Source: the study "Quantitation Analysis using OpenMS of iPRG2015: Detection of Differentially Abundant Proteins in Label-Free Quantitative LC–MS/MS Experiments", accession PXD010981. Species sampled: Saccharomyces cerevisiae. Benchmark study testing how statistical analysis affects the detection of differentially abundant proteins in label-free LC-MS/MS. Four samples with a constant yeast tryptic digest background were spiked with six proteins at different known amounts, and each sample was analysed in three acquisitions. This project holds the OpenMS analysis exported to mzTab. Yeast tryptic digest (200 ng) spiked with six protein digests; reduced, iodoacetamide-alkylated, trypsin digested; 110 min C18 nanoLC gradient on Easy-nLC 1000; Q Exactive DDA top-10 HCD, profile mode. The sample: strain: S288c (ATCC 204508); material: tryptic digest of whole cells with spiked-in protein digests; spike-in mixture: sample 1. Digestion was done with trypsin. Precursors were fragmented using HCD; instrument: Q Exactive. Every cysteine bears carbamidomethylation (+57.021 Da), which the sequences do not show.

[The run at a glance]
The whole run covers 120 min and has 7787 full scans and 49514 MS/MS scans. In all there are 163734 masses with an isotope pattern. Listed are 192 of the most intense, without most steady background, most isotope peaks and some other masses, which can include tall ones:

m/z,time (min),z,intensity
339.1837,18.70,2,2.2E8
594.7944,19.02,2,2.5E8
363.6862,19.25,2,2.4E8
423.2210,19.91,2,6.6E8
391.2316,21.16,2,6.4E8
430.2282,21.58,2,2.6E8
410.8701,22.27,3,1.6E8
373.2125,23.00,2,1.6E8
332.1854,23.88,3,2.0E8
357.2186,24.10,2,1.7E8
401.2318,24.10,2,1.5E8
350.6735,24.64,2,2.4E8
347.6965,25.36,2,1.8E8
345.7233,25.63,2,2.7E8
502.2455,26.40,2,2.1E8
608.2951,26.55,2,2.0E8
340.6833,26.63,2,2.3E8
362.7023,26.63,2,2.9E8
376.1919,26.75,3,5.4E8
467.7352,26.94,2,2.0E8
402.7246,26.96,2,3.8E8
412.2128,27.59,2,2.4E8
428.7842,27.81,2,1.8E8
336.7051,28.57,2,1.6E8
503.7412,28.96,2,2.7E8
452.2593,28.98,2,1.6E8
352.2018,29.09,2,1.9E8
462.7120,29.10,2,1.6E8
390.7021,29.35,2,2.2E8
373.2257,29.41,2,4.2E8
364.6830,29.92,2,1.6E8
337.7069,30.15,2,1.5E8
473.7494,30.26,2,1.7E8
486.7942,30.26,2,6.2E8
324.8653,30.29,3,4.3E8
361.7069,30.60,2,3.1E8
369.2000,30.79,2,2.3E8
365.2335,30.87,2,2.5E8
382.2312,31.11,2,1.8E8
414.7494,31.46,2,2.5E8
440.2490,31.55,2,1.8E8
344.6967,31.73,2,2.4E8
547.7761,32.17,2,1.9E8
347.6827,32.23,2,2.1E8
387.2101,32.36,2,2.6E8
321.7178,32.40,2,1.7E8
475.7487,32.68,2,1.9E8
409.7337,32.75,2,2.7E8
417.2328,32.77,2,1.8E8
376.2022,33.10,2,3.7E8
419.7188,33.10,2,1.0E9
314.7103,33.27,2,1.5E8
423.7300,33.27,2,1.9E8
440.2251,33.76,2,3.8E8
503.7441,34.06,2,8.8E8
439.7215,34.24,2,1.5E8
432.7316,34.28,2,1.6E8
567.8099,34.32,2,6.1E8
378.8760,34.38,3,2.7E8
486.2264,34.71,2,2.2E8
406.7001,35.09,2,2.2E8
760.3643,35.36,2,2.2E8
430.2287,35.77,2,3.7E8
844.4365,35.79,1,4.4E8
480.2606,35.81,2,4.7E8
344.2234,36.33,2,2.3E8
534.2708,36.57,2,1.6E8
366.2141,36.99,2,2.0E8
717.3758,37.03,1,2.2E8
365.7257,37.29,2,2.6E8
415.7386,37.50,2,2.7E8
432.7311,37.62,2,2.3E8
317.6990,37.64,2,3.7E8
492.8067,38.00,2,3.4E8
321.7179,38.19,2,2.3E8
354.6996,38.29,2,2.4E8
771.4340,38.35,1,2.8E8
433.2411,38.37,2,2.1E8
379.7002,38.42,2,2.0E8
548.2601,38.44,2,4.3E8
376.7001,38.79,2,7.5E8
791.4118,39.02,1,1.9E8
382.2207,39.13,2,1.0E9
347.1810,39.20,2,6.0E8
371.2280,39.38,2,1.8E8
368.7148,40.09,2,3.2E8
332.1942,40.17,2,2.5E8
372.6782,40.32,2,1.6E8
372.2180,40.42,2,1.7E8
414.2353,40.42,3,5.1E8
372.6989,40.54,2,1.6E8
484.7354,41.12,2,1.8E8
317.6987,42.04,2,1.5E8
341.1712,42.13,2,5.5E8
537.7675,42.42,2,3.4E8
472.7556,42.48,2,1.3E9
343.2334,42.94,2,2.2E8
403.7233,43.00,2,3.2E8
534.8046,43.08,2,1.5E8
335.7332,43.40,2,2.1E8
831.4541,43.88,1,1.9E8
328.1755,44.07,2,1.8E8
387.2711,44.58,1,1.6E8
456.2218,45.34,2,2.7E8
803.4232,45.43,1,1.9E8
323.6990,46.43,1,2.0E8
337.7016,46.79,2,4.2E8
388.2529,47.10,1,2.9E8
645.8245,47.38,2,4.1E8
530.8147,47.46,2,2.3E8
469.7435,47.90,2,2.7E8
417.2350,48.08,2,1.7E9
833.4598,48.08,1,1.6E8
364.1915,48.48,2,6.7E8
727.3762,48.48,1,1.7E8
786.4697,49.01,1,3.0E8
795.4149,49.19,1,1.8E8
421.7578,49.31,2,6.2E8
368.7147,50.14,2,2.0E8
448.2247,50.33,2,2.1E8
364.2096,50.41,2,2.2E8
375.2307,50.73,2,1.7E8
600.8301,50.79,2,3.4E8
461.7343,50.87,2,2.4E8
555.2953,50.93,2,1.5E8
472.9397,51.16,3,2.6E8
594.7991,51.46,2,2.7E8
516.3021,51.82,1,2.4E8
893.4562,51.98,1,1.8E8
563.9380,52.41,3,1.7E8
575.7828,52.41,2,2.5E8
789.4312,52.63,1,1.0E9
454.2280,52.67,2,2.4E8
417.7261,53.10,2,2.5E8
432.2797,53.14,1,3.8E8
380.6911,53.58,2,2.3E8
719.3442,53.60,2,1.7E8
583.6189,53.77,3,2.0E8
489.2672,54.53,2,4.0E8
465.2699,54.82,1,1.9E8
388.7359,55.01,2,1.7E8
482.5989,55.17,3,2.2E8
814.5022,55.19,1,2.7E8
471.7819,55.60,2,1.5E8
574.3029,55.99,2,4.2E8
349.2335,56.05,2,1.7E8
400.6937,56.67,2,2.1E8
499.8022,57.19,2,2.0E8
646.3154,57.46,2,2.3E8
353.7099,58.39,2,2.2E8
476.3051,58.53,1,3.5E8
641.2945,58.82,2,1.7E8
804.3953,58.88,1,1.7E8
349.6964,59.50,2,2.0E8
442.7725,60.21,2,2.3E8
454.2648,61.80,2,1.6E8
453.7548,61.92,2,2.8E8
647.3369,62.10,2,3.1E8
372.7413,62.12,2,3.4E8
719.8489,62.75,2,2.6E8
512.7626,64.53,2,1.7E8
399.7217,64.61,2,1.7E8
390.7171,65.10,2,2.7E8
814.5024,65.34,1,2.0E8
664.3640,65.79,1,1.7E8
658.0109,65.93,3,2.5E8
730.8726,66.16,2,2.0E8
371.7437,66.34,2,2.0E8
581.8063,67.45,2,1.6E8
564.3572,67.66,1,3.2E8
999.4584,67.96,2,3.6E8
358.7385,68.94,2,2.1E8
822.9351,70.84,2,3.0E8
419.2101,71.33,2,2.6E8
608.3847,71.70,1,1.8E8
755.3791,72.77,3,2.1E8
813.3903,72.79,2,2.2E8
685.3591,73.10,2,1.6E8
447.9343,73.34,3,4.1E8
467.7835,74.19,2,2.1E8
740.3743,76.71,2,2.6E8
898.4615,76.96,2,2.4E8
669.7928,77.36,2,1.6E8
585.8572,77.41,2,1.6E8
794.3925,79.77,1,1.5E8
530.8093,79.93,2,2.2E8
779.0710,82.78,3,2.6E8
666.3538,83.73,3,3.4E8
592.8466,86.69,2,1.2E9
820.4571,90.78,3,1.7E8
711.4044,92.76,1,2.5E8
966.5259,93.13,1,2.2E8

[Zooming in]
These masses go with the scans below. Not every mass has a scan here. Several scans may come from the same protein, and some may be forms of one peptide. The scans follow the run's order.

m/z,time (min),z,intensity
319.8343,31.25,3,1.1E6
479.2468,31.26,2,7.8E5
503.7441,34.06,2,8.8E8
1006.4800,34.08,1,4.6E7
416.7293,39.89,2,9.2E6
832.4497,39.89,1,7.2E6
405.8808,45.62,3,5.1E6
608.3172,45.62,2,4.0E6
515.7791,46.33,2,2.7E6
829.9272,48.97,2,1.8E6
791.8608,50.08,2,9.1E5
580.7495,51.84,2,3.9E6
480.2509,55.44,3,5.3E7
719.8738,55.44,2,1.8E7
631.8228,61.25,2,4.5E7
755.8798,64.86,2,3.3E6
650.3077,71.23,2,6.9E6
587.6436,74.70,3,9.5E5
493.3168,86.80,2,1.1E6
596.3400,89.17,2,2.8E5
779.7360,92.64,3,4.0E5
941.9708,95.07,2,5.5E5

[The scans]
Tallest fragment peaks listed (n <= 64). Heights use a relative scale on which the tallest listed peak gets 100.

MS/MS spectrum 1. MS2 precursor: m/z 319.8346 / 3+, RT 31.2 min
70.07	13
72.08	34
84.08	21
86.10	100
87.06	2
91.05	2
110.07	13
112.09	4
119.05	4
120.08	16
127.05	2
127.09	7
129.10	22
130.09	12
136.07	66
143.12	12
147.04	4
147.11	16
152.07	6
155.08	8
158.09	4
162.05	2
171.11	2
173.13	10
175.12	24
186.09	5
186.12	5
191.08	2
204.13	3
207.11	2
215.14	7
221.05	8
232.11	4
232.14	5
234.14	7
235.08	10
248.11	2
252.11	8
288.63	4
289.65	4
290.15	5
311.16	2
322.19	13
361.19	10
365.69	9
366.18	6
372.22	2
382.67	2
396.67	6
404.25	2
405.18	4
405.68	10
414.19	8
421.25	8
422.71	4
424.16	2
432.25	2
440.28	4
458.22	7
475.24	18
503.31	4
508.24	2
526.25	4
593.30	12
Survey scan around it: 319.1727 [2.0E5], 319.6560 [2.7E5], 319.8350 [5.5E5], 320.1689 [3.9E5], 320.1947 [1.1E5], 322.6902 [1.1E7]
Plausible peptides:
* LNHGDVFR (0.99)
Matched peaks:
70.07	13	?
72.08	34	imm V
84.08	21	?
86.10	100	imm L/I
87.06	2	imm N
91.05	2	?
110.07	13	imm H
112.09	4	imm R-NH3
119.05	4	?
120.08	16	imm F
127.05	2	?
127.09	7	?
129.10	22	?
130.09	12	?
136.07	66	?
143.12	12	?
147.04	4	?
147.11	16	?
152.07	6	?
155.08	8	?
158.09	4	y1-NH3
162.05	2	?
171.11	2	?
173.13	10	?
175.12	24	y1
186.09	5	?
186.12	5	?
191.08	2	?
204.13	3	?
207.11	2	?
215.14	7	?
221.05	8	?
232.11	4	?
232.14	5	?
234.14	7	?
235.08	10	?
248.11	2	?
252.11	8	?
288.63	4	?
289.65	4	?
290.15	5	?
311.16	2	?
322.19	13	y2
361.19	10	?
365.69	9	y6(2+)
366.18	6	?
372.22	2	?
382.67	2	?
396.67	6	?
404.25	2	?
405.18	4	b4-NH3
405.68	10	?
414.19	8	y7-NH3(2+)
421.25	8	y3
422.71	4	y7(2+)
424.16	2	?
432.25	2	?
440.28	4	?
458.22	7	?
475.24	18	?
503.31	4	?
508.24	2	?
526.25	4	?
593.30	12	y5

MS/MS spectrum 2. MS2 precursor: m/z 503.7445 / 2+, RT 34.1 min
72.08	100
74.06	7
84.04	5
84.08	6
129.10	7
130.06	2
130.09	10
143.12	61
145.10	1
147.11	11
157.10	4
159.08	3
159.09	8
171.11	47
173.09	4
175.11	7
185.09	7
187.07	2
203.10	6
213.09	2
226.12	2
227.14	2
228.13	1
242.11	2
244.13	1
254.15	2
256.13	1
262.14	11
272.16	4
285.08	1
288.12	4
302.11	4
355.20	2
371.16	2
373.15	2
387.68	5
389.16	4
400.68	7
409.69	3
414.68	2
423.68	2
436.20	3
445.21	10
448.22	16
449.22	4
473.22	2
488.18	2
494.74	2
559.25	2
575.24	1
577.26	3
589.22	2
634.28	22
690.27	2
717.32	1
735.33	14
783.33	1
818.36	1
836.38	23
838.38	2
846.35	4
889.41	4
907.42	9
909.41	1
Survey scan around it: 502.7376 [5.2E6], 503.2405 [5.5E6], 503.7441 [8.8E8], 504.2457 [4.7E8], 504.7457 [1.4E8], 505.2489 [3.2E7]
Plausible peptides:
* VATTGEWDK (0.99)
Matched peaks:
72.08	100	imm V
74.06	7	imm T
84.04	5	imm E-H2O
84.08	6	imm K-NH3
129.10	7	y1-H2O
130.06	2	?
130.09	10	y1-NH3
143.12	61	a2
145.10	1	int. AT-CO
147.11	11	y1
157.10	4	?
159.08	3	int. TG
159.09	8	imm W
171.11	47	b2
173.09	4	int. AT
175.11	7	int. TT-CO
185.09	7	int. TT-H2O
187.07	2	int. GE
203.10	6	int. TT
213.09	2	?
226.12	2	?
227.14	2	?
228.13	1	?
242.11	2	?
244.13	1	y2-H2O
254.15	2	b3-H2O
256.13	1	?
262.14	11	y2
272.16	4	b3
285.08	1	?
288.12	4	int. TGE
302.11	4	int. WD
355.20	2	b4-H2O
371.16	2	?
373.15	2	int. GEW
387.68	5	?
389.16	4	int. TTGE
400.68	7	?
409.69	3	y7-H2O(2+)
414.68	2	?
423.68	2	?
436.20	3	?
445.21	10	y8-H2O(2+)
448.22	16	y3
449.22	4	?
473.22	2	?
488.18	2	int. GEWD
494.74	2	p-H2O(2+)
559.25	2	y4-H2O
575.24	1	?
577.26	3	y4
589.22	2	?
634.28	22	y5
690.27	2	?
717.32	1	y6-H2O
735.33	14	y6
783.33	1	?
818.36	1	y7-H2O
836.38	23	y7
838.38	2	?
846.35	4	?
889.41	4	y8-H2O
907.42	9	y8
909.41	1	?

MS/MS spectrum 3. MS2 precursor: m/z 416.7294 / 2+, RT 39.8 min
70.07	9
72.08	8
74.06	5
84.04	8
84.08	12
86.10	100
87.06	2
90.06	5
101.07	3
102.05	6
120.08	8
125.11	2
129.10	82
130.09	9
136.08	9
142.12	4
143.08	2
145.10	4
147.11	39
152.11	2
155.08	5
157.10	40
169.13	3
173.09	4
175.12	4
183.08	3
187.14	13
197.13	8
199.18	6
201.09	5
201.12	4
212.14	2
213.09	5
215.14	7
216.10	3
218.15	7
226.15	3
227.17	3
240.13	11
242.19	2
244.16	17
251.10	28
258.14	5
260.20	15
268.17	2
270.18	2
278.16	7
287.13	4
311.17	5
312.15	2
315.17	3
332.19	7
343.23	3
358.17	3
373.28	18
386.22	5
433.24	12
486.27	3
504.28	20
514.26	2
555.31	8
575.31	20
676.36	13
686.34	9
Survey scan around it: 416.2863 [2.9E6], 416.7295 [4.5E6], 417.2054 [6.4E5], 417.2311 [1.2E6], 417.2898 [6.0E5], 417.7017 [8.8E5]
Plausible peptides:
* [Carbamyl]-LTAATNAK (0.90)
Matched peaks:
70.07	9	?
72.08	8	?
74.06	5	imm T
84.04	8	?
84.08	12	imm K-NH3
86.10	100	imm L/I
87.06	2	imm N
90.06	5	?
101.07	3	?
102.05	6	?
120.08	8	?
125.11	2	?
129.10	82	a1
130.09	9	y1-NH3
136.08	9	?
142.12	4	?
143.08	2	int. AA
145.10	4	int. TA-CO
147.11	39	y1
152.11	2	?
155.08	5	int. TA-H2O
157.10	40	b1
169.13	3	?
173.09	4	int. TA
175.12	4	?
183.08	3	?
187.14	13	?
197.13	8	?
199.18	6	?
201.09	5	?
201.12	4	y2-NH3
212.14	2	?
213.09	5	?
215.14	7	?
216.10	3	int. TN
218.15	7	y2
226.15	3	?
227.17	3	?
240.13	11	b2-H2O
242.19	2	?
244.16	17	?
251.10	28	?
258.14	5	b2
260.20	15	?
268.17	2	?
270.18	2	?
278.16	7	?
287.13	4	int. ATN
311.17	5	b3-H2O
312.15	2	?
315.17	3	y3-NH3
332.19	7	y3
343.23	3	?
358.17	3	int. AATN
373.28	18	?
386.22	5	?
433.24	12	y4
486.27	3	y5-H2O
504.28	20	y5
514.26	2	?
555.31	8	?
575.31	20	y6
676.36	13	y7
686.34	9	b7

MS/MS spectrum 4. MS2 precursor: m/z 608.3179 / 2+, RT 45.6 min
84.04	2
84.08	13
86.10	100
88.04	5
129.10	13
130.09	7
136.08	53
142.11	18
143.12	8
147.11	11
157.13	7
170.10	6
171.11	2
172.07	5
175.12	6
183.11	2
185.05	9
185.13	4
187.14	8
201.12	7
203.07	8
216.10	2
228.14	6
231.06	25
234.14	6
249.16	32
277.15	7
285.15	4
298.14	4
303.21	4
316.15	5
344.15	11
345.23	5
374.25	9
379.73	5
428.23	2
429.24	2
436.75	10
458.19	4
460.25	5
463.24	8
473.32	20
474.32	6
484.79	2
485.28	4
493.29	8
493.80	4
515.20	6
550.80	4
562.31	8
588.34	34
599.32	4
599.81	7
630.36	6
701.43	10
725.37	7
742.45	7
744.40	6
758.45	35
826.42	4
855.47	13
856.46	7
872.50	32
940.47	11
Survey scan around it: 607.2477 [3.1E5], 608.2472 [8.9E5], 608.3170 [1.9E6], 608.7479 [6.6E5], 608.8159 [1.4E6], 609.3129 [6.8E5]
Plausible peptides:
* DDLNGLDVARK (0.99)
Matched peaks:
84.04	2	?
84.08	13	imm K-NH3
86.10	100	imm L/I
88.04	5	a1
129.10	13	y1-H2O
130.09	7	y1-NH3
136.08	53	?
142.11	18	?
143.12	8	int. GL-CO
147.11	11	y1
157.13	7	?
170.10	6	?
171.11	2	int. GL
172.07	5	int. NG
175.12	6	?
183.11	2	?
185.05	9	?
185.13	4	?
187.14	8	?
201.12	7	?
203.07	8	a2
216.10	2	?
228.14	6	int. LN
231.06	25	b2
234.14	6	?
249.16	32	?
277.15	7	?
285.15	4	int. LNG
298.14	4	?
303.21	4	y2
316.15	5	a3
344.15	11	b3
345.23	5	?
374.25	9	y3
379.73	5	y7(2+)
428.23	2	y8-NH3(2+)
429.24	2	?
436.75	10	y8(2+)
458.19	4	b4
460.25	5	?
463.24	8	?
473.32	20	y4
474.32	6	?
484.79	2	y9-NH3(2+)
485.28	4	?
493.29	8	y9(2+)
493.80	4	?
515.20	6	b5
550.80	4	y10(2+)
562.31	8	?
588.34	34	y5
599.32	4	p-H2O(2+)
599.81	7	p-NH3(2+)
630.36	6	?
701.43	10	y6
725.37	7	?
742.45	7	?
744.40	6	?
758.45	35	y7
826.42	4	?
855.47	13	y8-NH3
856.46	7	?
872.50	32	y8
940.47	11	?

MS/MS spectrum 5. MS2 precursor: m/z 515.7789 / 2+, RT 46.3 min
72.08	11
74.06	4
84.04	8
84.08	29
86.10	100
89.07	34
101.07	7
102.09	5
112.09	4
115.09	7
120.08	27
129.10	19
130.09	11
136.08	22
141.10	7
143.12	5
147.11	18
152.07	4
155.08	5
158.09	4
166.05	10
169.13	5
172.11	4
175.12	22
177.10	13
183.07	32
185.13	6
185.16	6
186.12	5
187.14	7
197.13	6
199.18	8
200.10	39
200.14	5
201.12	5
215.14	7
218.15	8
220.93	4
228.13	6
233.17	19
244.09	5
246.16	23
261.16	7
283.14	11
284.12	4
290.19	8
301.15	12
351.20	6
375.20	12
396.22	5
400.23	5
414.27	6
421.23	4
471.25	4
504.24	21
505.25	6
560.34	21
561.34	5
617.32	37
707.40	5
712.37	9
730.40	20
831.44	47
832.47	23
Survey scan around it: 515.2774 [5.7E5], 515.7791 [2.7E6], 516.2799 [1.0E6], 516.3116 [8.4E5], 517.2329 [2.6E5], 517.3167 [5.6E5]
Plausible peptides:
* AQTLLEEAR (0.99)
Matched peaks:
72.08	11	?
74.06	4	imm T
84.04	8	imm E-H2O
84.08	29	?
86.10	100	imm L/I
89.07	34	?
101.07	7	imm Q
102.09	5	?
112.09	4	imm R-NH3
115.09	7	?
120.08	27	?
129.10	19	?
130.09	11	?
136.08	22	?
141.10	7	?
143.12	5	?
147.11	18	?
152.07	4	?
155.08	5	?
158.09	4	y1-NH3
166.05	10	?
169.13	5	?
172.11	4	a2
175.12	22	y1
177.10	13	?
183.07	32	b2-NH3
185.13	6	?
185.16	6	?
186.12	5	?
187.14	7	int. TL-CO
197.13	6	int. TL-H2O
199.18	8	?
200.10	39	b2
200.14	5	?
201.12	5	?
215.14	7	int. TL
218.15	8	?
220.93	4	?
228.13	6	?
233.17	19	?
244.09	5	?
246.16	23	y2
261.16	7	?
283.14	11	b3-H2O
284.12	4	b3-NH3
290.19	8	?
301.15	12	b3
351.20	6	?
375.20	12	y3
396.22	5	b4-H2O
400.23	5	?
414.27	6	?
421.23	4	?
471.25	4	y8-H2O(2+)
504.24	21	y4
505.25	6	?
560.34	21	?
561.34	5	?
617.32	37	y5
707.40	5	?
712.37	9	?
730.40	20	y6
831.44	47	y7
832.47	23	?

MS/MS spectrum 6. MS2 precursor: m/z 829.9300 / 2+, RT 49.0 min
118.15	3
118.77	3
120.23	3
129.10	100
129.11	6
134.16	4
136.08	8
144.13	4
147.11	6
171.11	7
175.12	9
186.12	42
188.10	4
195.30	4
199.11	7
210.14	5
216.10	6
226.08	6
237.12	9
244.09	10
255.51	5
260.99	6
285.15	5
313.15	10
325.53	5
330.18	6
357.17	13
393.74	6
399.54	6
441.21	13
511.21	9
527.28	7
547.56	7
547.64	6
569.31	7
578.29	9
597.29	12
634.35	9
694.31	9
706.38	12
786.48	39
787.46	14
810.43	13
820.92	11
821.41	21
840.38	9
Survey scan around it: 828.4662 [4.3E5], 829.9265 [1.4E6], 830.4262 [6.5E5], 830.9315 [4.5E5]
Plausible peptides: not identified

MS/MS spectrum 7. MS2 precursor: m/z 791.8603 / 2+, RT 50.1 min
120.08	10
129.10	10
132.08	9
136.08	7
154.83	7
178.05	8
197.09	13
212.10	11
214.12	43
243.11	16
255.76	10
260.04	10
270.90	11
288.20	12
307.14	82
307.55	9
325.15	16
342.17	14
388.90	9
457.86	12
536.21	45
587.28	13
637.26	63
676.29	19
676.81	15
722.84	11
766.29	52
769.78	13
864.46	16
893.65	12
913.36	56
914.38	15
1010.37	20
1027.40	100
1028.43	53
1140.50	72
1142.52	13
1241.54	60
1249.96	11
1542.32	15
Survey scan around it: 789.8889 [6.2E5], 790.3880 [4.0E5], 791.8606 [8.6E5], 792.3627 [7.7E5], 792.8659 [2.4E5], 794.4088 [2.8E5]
Plausible peptides:
* VNQTLNFETNDCK (0.99)
Matched peaks:
120.08	10	imm F
129.10	10	y1-H2O
132.08	9	?
136.08	7	?
154.83	7	?
178.05	8	?
197.09	13	b2-NH3
212.10	11	?
214.12	43	b2
243.11	16	int. NQ
255.76	10	?
260.04	10	?
270.90	11	?
288.20	12	?
307.14	82	y2
307.55	9	?
325.15	16	b3-NH3
342.17	14	b3
388.90	9	?
457.86	12	?
536.21	45	y4
587.28	13	?
637.26	63	y5
676.29	19	y11-H2O(2+)
676.81	15	y11-NH3(2+)
722.84	11	?
766.29	52	y6
769.78	13	?
864.46	16	?
893.65	12	?
913.36	56	y7
914.38	15	?
1010.37	20	y8-NH3
1027.40	100	y8
1028.43	53	?
1140.50	72	y9
1142.52	13	?
1241.54	60	y10
1249.96	11	?
1542.32	15	?

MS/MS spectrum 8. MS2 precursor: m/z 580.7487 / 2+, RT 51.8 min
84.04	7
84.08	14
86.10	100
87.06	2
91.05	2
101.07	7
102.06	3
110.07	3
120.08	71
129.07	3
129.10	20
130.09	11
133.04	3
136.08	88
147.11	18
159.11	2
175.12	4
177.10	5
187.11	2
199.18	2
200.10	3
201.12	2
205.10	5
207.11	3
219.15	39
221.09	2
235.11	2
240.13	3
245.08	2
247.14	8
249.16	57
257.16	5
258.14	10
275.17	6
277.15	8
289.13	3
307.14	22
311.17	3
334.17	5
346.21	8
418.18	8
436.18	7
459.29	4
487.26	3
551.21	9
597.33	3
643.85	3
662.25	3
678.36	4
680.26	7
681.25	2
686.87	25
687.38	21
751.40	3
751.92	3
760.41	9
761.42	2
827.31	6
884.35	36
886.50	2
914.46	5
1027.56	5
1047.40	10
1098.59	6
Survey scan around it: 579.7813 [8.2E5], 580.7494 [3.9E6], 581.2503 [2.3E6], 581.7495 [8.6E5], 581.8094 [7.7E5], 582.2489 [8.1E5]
Plausible peptides:
* IYGFEDECK (0.99)
Matched peaks:
84.04	7	imm E-H2O
84.08	14	imm K-NH3
86.10	100	imm L/I
87.06	2	?
91.05	2	?
101.07	7	?
102.06	3	imm E
110.07	3	?
120.08	71	imm F
129.07	3	?
129.10	20	y1-H2O
130.09	11	y1-NH3
133.04	3	imm C(cam)
136.08	88	imm Y
147.11	18	y1
159.11	2	?
175.12	4	?
177.10	5	int. GF-CO
187.11	2	?
199.18	2	?
200.10	3	?
201.12	2	?
205.10	5	int. GF
207.11	3	?
219.15	39	?
221.09	2	int. YG
235.11	2	?
240.13	3	?
245.08	2	int. ED
247.14	8	?
249.16	57	a2
257.16	5	?
258.14	10	?
275.17	6	?
277.15	8	b2
289.13	3	y2-H2O
307.14	22	y2
311.17	3	?
334.17	5	b3
346.21	8	?
418.18	8	y3-H2O
436.18	7	y3
459.29	4	?
487.26	3	?
551.21	9	y4
597.33	3	?
643.85	3	?
662.25	3	y5-H2O
678.36	4	?
680.26	7	y5
681.25	2	?
686.87	25	?
687.38	21	?
751.40	3	?
751.92	3	?
760.41	9	?
761.42	2	?
827.31	6	y6
884.35	36	y7
886.50	2	?
914.46	5	?
1027.56	5	?
1047.40	10	y8
1098.59	6	?

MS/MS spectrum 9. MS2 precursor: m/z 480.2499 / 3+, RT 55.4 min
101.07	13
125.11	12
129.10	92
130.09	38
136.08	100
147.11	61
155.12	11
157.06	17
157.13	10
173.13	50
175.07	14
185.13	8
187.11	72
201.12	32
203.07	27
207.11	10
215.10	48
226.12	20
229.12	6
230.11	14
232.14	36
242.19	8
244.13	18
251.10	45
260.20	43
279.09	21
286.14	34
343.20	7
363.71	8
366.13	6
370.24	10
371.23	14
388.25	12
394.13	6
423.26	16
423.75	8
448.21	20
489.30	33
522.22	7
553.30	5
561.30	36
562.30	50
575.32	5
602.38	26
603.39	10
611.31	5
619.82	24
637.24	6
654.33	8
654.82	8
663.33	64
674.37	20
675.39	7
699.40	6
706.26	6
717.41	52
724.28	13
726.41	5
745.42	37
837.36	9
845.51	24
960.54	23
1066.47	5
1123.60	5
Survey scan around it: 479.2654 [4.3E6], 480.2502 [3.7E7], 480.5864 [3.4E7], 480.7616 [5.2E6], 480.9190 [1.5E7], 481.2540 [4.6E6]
Plausible peptides:
* LSDYDKDLTQLK (0.99)
Matched peaks:
101.07	13	imm Q
125.11	12	?
129.10	92	y1-H2O
130.09	38	y1-NH3
136.08	100	imm Y
147.11	61	y1
155.12	11	?
157.06	17	?
157.13	10	?
173.13	50	a2
175.07	14	int. SD-CO
185.13	8	?
187.11	72	?
201.12	32	b2
203.07	27	int. SD
207.11	10	?
215.10	48	?
226.12	20	?
229.12	6	int. DL
230.11	14	int. TQ
232.14	36	?
242.19	8	y2-H2O
244.13	18	int. DK
251.10	45	int. DY-CO
260.20	43	y2
279.09	21	int. DY
286.14	34	?
343.20	7	int. LTQ
363.71	8	?
366.13	6	int. SDY
370.24	10	y3-H2O
371.23	14	y3-NH3
388.25	12	y3
394.13	6	int. DYD
423.26	16	y7(2+)
423.75	8	?
448.21	20	?
489.30	33	y4
522.22	7	int. DYDK
553.30	5	y9-H2O(2+)
561.30	36	?
562.30	50	y9(2+)
575.32	5	?
602.38	26	y5
603.39	10	?
611.31	5	?
619.82	24	y10(2+)
637.24	6	?
654.33	8	y11-H2O(2+)
654.82	8	y11-NH3(2+)
663.33	64	y11(2+)
674.37	20	?
675.39	7	?
699.40	6	y6-H2O
706.26	6	?
717.41	52	y6
724.28	13	?
726.41	5	?
745.42	37	?
837.36	9	b7
845.51	24	y7
960.54	23	y8
1066.47	5	?
1123.60	5	y9

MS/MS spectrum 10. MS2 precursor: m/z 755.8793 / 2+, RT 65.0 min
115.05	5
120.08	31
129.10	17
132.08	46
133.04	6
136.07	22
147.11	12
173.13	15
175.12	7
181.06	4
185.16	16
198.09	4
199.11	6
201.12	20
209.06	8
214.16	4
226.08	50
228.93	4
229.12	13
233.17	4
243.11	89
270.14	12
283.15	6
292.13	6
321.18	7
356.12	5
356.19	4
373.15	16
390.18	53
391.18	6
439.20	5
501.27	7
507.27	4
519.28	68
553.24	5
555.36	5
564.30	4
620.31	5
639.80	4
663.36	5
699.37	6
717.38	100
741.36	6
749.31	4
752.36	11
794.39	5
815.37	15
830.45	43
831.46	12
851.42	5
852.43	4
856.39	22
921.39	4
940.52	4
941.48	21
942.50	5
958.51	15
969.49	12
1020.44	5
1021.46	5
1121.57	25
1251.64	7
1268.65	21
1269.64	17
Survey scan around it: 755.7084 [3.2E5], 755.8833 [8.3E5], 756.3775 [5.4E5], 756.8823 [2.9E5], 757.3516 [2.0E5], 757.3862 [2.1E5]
Plausible peptides:
* NQFYQLPTPTSSK (0.99)
Matched peaks:
115.05	5	?
120.08	31	imm F
129.10	17	y1-H2O
132.08	46	?
133.04	6	?
136.07	22	imm Y
147.11	12	y1
173.13	15	?
175.12	7	?
181.06	4	?
185.16	16	?
198.09	4	?
199.11	6	int. PT
201.12	20	?
209.06	8	?
214.16	4	?
226.08	50	b2-NH3
228.93	4	?
229.12	13	?
233.17	4	?
243.11	89	b2
270.14	12	?
283.15	6	?
292.13	6	int. YQ
321.18	7	y3
356.12	5	?
356.19	4	?
373.15	16	b3-NH3
390.18	53	b3
391.18	6	?
439.20	5	int. QFY
501.27	7	y5-H2O
507.27	4	?
519.28	68	y5
553.24	5	b4
555.36	5	?
564.30	4	?
620.31	5	y6
639.80	4	?
663.36	5	?
699.37	6	y7-H2O
717.38	100	y7
741.36	6	?
749.31	4	?
752.36	11	?
794.39	5	b6
815.37	15	?
830.45	43	y8
831.46	12	?
851.42	5	?
852.43	4	?
856.39	22	?
921.39	4	?
940.52	4	y9-H2O
941.48	21	y9-NH3
942.50	5	?
958.51	15	y9
969.49	12	?
1020.44	5	?
1021.46	5	?
1121.57	25	y10
1251.64	7	y11-NH3
1268.65	21	y11
1269.64	17	?

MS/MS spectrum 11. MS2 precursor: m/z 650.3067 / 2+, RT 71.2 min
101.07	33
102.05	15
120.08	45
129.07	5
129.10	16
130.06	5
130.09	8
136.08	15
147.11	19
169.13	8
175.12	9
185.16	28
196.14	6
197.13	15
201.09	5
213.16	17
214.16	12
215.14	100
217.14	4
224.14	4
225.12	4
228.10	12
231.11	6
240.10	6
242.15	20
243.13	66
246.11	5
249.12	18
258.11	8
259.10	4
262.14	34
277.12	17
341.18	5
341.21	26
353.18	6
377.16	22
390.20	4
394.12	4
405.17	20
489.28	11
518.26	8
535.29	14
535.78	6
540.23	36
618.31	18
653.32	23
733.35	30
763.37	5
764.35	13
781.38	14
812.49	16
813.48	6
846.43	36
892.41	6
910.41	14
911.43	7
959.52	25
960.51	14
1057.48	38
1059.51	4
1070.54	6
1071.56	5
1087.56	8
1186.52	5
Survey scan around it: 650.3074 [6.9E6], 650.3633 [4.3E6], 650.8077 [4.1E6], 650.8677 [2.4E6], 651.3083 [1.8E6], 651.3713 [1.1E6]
Plausible peptides:
* LEFEQLYDDK (0.99)
Matched peaks:
101.07	33	imm Q
102.05	15	imm E
120.08	45	imm F
129.07	5	?
129.10	16	y1-H2O
130.06	5	?
130.09	8	y1-NH3
136.08	15	imm Y
147.11	19	y1
169.13	8	?
175.12	9	?
185.16	28	?
196.14	6	?
197.13	15	?
201.09	5	?
213.16	17	?
214.16	12	int. QL-CO
215.14	100	a2
217.14	4	?
224.14	4	?
225.12	4	b2-H2O
228.10	12	?
231.11	6	?
240.10	6	int. EQ-H2O
242.15	20	int. QL
243.13	66	b2
246.11	5	?
249.12	18	int. EF-CO
258.11	8	int. EQ
259.10	4	?
262.14	34	y2
277.12	17	int. EF
341.18	5	?
341.21	26	?
353.18	6	?
377.16	22	y3
390.20	4	b3
394.12	4	int. YDD
405.17	20	int. FEQ
489.28	11	?
518.26	8	int. FEQL
535.29	14	?
535.78	6	?
540.23	36	y4
618.31	18	?
653.32	23	y5
733.35	30	?
763.37	5	y6-H2O
764.35	13	y6-NH3
781.38	14	y6
812.49	16	?
813.48	6	?
846.43	36	?
892.41	6	y7-H2O
910.41	14	y7
911.43	7	?
959.52	25	?
960.51	14	?
1057.48	38	y8
1059.51	4	?
1070.54	6	?
1071.56	5	?
1087.56	8	?
1186.52	5	y9

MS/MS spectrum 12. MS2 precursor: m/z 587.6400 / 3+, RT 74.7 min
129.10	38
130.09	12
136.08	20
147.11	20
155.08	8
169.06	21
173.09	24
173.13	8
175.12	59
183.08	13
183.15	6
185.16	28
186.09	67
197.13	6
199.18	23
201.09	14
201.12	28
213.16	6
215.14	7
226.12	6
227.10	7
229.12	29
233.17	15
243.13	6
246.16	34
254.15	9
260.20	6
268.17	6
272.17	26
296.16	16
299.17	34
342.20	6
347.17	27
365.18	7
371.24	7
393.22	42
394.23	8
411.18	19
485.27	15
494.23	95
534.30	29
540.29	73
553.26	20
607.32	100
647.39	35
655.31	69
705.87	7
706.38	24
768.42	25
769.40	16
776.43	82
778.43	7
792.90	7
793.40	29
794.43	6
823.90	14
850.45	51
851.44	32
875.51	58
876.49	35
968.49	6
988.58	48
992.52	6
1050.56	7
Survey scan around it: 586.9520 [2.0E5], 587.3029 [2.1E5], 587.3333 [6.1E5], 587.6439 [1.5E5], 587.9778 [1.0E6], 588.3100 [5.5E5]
Plausible peptides:
* VEKQPESLGSVIFGDR (0.99)
Matched peaks:
129.10	38	?
130.09	12	?
136.08	20	?
147.11	20	?
155.08	8	?
169.06	21	?
173.09	24	?
173.13	8	?
175.12	59	y1
183.08	13	?
183.15	6	?
185.16	28	?
186.09	67	?
197.13	6	?
199.18	23	?
201.09	14	?
201.12	28	a2
213.16	6	?
215.14	7	?
226.12	6	?
227.10	7	?
229.12	29	b2
233.17	15	?
243.13	6	?
246.16	34	?
254.15	9	?
260.20	6	?
268.17	6	?
272.17	26	?
296.16	16	?
299.17	34	?
342.20	6	?
347.17	27	y3
365.18	7	?
371.24	7	?
393.22	42	?
394.23	8	?
411.18	19	?
485.27	15	b4
494.23	95	y4
534.30	29	?
540.29	73	?
553.26	20	?
607.32	100	y5
647.39	35	?
655.31	69	?
705.87	7	?
706.38	24	y6
768.42	25	?
769.40	16	?
776.43	82	?
778.43	7	?
792.90	7	?
793.40	29	y7
794.43	6	?
823.90	14	?
850.45	51	y8
851.44	32	?
875.51	58	?
876.49	35	?
968.49	6	b9
988.58	48	?
992.52	6	?
1050.56	7	y10

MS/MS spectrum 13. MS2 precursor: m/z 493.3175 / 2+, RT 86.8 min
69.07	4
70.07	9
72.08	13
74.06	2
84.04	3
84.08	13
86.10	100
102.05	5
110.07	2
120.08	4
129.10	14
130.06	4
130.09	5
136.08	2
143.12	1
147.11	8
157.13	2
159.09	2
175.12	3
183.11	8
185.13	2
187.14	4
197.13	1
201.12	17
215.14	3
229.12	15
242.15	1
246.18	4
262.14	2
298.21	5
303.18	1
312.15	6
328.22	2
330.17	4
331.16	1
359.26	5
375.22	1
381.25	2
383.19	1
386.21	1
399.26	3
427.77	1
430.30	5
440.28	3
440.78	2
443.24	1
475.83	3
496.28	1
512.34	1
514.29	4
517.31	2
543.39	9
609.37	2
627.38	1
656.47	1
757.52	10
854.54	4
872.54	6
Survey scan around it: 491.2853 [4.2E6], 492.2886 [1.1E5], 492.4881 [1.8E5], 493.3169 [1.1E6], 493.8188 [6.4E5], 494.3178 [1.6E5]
Plausible peptides:
* IDTILALVK (0.99)
Matched peaks:
69.07	4	?
70.07	9	?
72.08	13	imm V
74.06	2	imm T
84.04	3	?
84.08	13	imm K-NH3
86.10	100	imm L/I
102.05	5	?
110.07	2	?
120.08	4	?
129.10	14	y1-H2O
130.06	4	?
130.09	5	y1-NH3
136.08	2	?
143.12	1	?
147.11	8	y1
157.13	2	int. LA-CO
159.09	2	?
175.12	3	?
183.11	8	?
185.13	2	int. LA
187.14	4	int. TI-CO
197.13	1	int. TI-H2O
201.12	17	a2
215.14	3	int. TI
229.12	15	b2
242.15	1	?
246.18	4	y2
262.14	2	?
298.21	5	int. ILA
303.18	1	?
312.15	6	b3-H2O
328.22	2	int. TIL
330.17	4	b3
331.16	1	?
359.26	5	y3
375.22	1	?
381.25	2	?
383.19	1	?
386.21	1	?
399.26	3	int. TILA
427.77	1	y8-H2O(2+)
430.30	5	y4
440.28	3	?
440.78	2	?
443.24	1	b4
475.83	3	?
496.28	1	?
512.34	1	?
514.29	4	?
517.31	2	?
543.39	9	y5
609.37	2	b6-H2O
627.38	1	b6
656.47	1	y6
757.52	10	y7
854.54	4	y8-H2O
872.54	6	y8

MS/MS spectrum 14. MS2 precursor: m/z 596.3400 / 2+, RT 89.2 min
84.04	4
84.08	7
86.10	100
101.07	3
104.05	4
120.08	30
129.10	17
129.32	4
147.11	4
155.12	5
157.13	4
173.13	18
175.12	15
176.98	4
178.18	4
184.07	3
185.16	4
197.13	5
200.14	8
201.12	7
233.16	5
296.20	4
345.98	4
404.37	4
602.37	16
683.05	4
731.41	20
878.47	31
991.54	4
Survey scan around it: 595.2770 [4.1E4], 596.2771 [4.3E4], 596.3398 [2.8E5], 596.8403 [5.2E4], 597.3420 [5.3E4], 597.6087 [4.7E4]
Plausible peptides:
* LSIFENVLTR (0.99)
Matched peaks:
84.04	4	imm E-H2O
84.08	7	?
86.10	100	imm L/I
101.07	3	?
104.05	4	?
120.08	30	imm F
129.10	17	?
129.32	4	?
147.11	4	?
155.12	5	?
157.13	4	?
173.13	18	a2
175.12	15	y1
176.98	4	?
178.18	4	?
184.07	3	?
185.16	4	?
197.13	5	?
200.14	8	?
201.12	7	b2
233.16	5	?
296.20	4	b3-H2O
345.98	4	?
404.37	4	?
602.37	16	y5
683.05	4	?
731.41	20	y6
878.47	31	y7
991.54	4	y8

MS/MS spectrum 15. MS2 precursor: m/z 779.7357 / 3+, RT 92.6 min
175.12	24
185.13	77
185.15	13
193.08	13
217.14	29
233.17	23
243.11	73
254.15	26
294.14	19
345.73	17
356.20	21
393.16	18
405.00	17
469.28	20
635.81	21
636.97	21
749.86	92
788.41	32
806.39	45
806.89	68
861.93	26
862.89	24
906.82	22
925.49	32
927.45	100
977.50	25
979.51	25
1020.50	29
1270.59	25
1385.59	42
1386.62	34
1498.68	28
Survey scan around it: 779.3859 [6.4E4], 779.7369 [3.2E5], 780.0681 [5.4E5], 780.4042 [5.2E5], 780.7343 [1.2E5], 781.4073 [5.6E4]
Plausible peptides:
* LALSVNQLLDCANHGSEQVLR (0.90)
Matched peaks:
175.12	24	y1
185.13	77	b2
185.15	13	?
193.08	13	?
217.14	29	?
233.17	23	?
243.11	73	int. NQ
254.15	26	?
294.14	19	?
345.73	17	?
356.20	21	int. NQL
393.16	18	?
405.00	17	?
469.28	20	?
635.81	21	y11(2+)
636.97	21	?
749.86	92	y13(2+)
788.41	32	?
806.39	45	y14(2+)
806.89	68	y14(2+) isotope
861.93	26	y15-NH3(2+)
862.89	24	?
906.82	22	?
925.49	32	y8
927.45	100	y16(2+)
977.50	25	?
979.51	25	?
1020.50	29	y18(2+)
1270.59	25	y11
1385.59	42	?
1386.62	34	?
1498.68	28	y13

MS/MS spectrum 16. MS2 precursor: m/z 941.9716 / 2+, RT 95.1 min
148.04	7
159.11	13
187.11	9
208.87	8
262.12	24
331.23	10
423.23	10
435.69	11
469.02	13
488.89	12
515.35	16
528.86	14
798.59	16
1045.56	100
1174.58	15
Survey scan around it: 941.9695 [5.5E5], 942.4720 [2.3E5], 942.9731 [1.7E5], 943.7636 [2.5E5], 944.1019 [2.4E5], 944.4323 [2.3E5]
Plausible peptides:
* SVFNNFEPSNTMALIAK (0.90)
Matched peaks:
148.04	7	?
159.11	13	a2
187.11	9	b2
208.87	8	?
262.12	24	int. FN
331.23	10	y3
423.23	10	?
435.69	11	?
469.02	13	?
488.89	12	?
515.35	16	y5
528.86	14	?
798.59	16	?
1045.56	100	y10
1174.58	15	?

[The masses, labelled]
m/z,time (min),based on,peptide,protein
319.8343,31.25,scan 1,LNHGDVFR,EMP70
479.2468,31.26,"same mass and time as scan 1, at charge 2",LNHGDVFR,EMP70
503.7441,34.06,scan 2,VATTGEWDK,PDC1
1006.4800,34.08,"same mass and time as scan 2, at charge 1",VATTGEWDK,PDC1
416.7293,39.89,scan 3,[Carbamyl]-LTAATNAK,PDC1 (or a close relative)
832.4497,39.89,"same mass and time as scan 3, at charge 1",[Carbamyl]-LTAATNAK,PDC1 (or a close relative)
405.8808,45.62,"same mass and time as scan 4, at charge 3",DDLNGLDVARK,HOM6
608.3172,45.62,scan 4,DDLNGLDVARK,HOM6
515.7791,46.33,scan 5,AQTLLEEAR,BOI1
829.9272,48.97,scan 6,not assigned,-
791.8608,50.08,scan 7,VNQTLNFETNDCK,MAF1
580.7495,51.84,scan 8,IYGFEDECK,PPT1
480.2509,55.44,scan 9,LSDYDKDLTQLK,HOM6
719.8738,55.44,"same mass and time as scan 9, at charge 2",LSDYDKDLTQLK,HOM6
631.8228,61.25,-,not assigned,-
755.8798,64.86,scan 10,NQFYQLPTPTSSK,STE2
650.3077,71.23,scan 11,LEFEQLYDDK,PPT1
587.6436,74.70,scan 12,VEKQPESLGSVIFGDR,EMP70 (or a close relative)
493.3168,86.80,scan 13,IDTILALVK,PDC1
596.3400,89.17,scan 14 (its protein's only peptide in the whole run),LSIFENVLTR,MSH3 (rests on one peptide)
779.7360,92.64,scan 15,LALSVNQLLDCANHGSEQVLR,HSU1
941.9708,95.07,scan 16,SVFNNFEPSNTMALIAK,NNF2

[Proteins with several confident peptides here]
- Scans 1 and 12: 2 peptides of Transmembrane 9 superfamily member 1 (EMP70, P32802). These scans cover residues 88-103 and 354-361 of its 667 residues. 1 of the peptides could also come from a close relative.
- Scans 2, 3 and 13: 3 peptides of Pyruvate decarboxylase isozyme 1 (PDC1, P06169). These scans cover residues 201-209, 512-520 and 555-562 of its 563 residues. 1 of the peptides could also come from a close relative.
- Scans 4 and 9: 2 peptides of Homoserine dehydrogenase (HOM6, P31116). These scans cover residues 213-223 and 264-275 of its 359 residues.
- Scans 8 and 11: 2 peptides of Serine/threonine-protein phosphatase T (PPT1, P53043). These scans cover residues 170-179 and 319-327 of its 513 residues.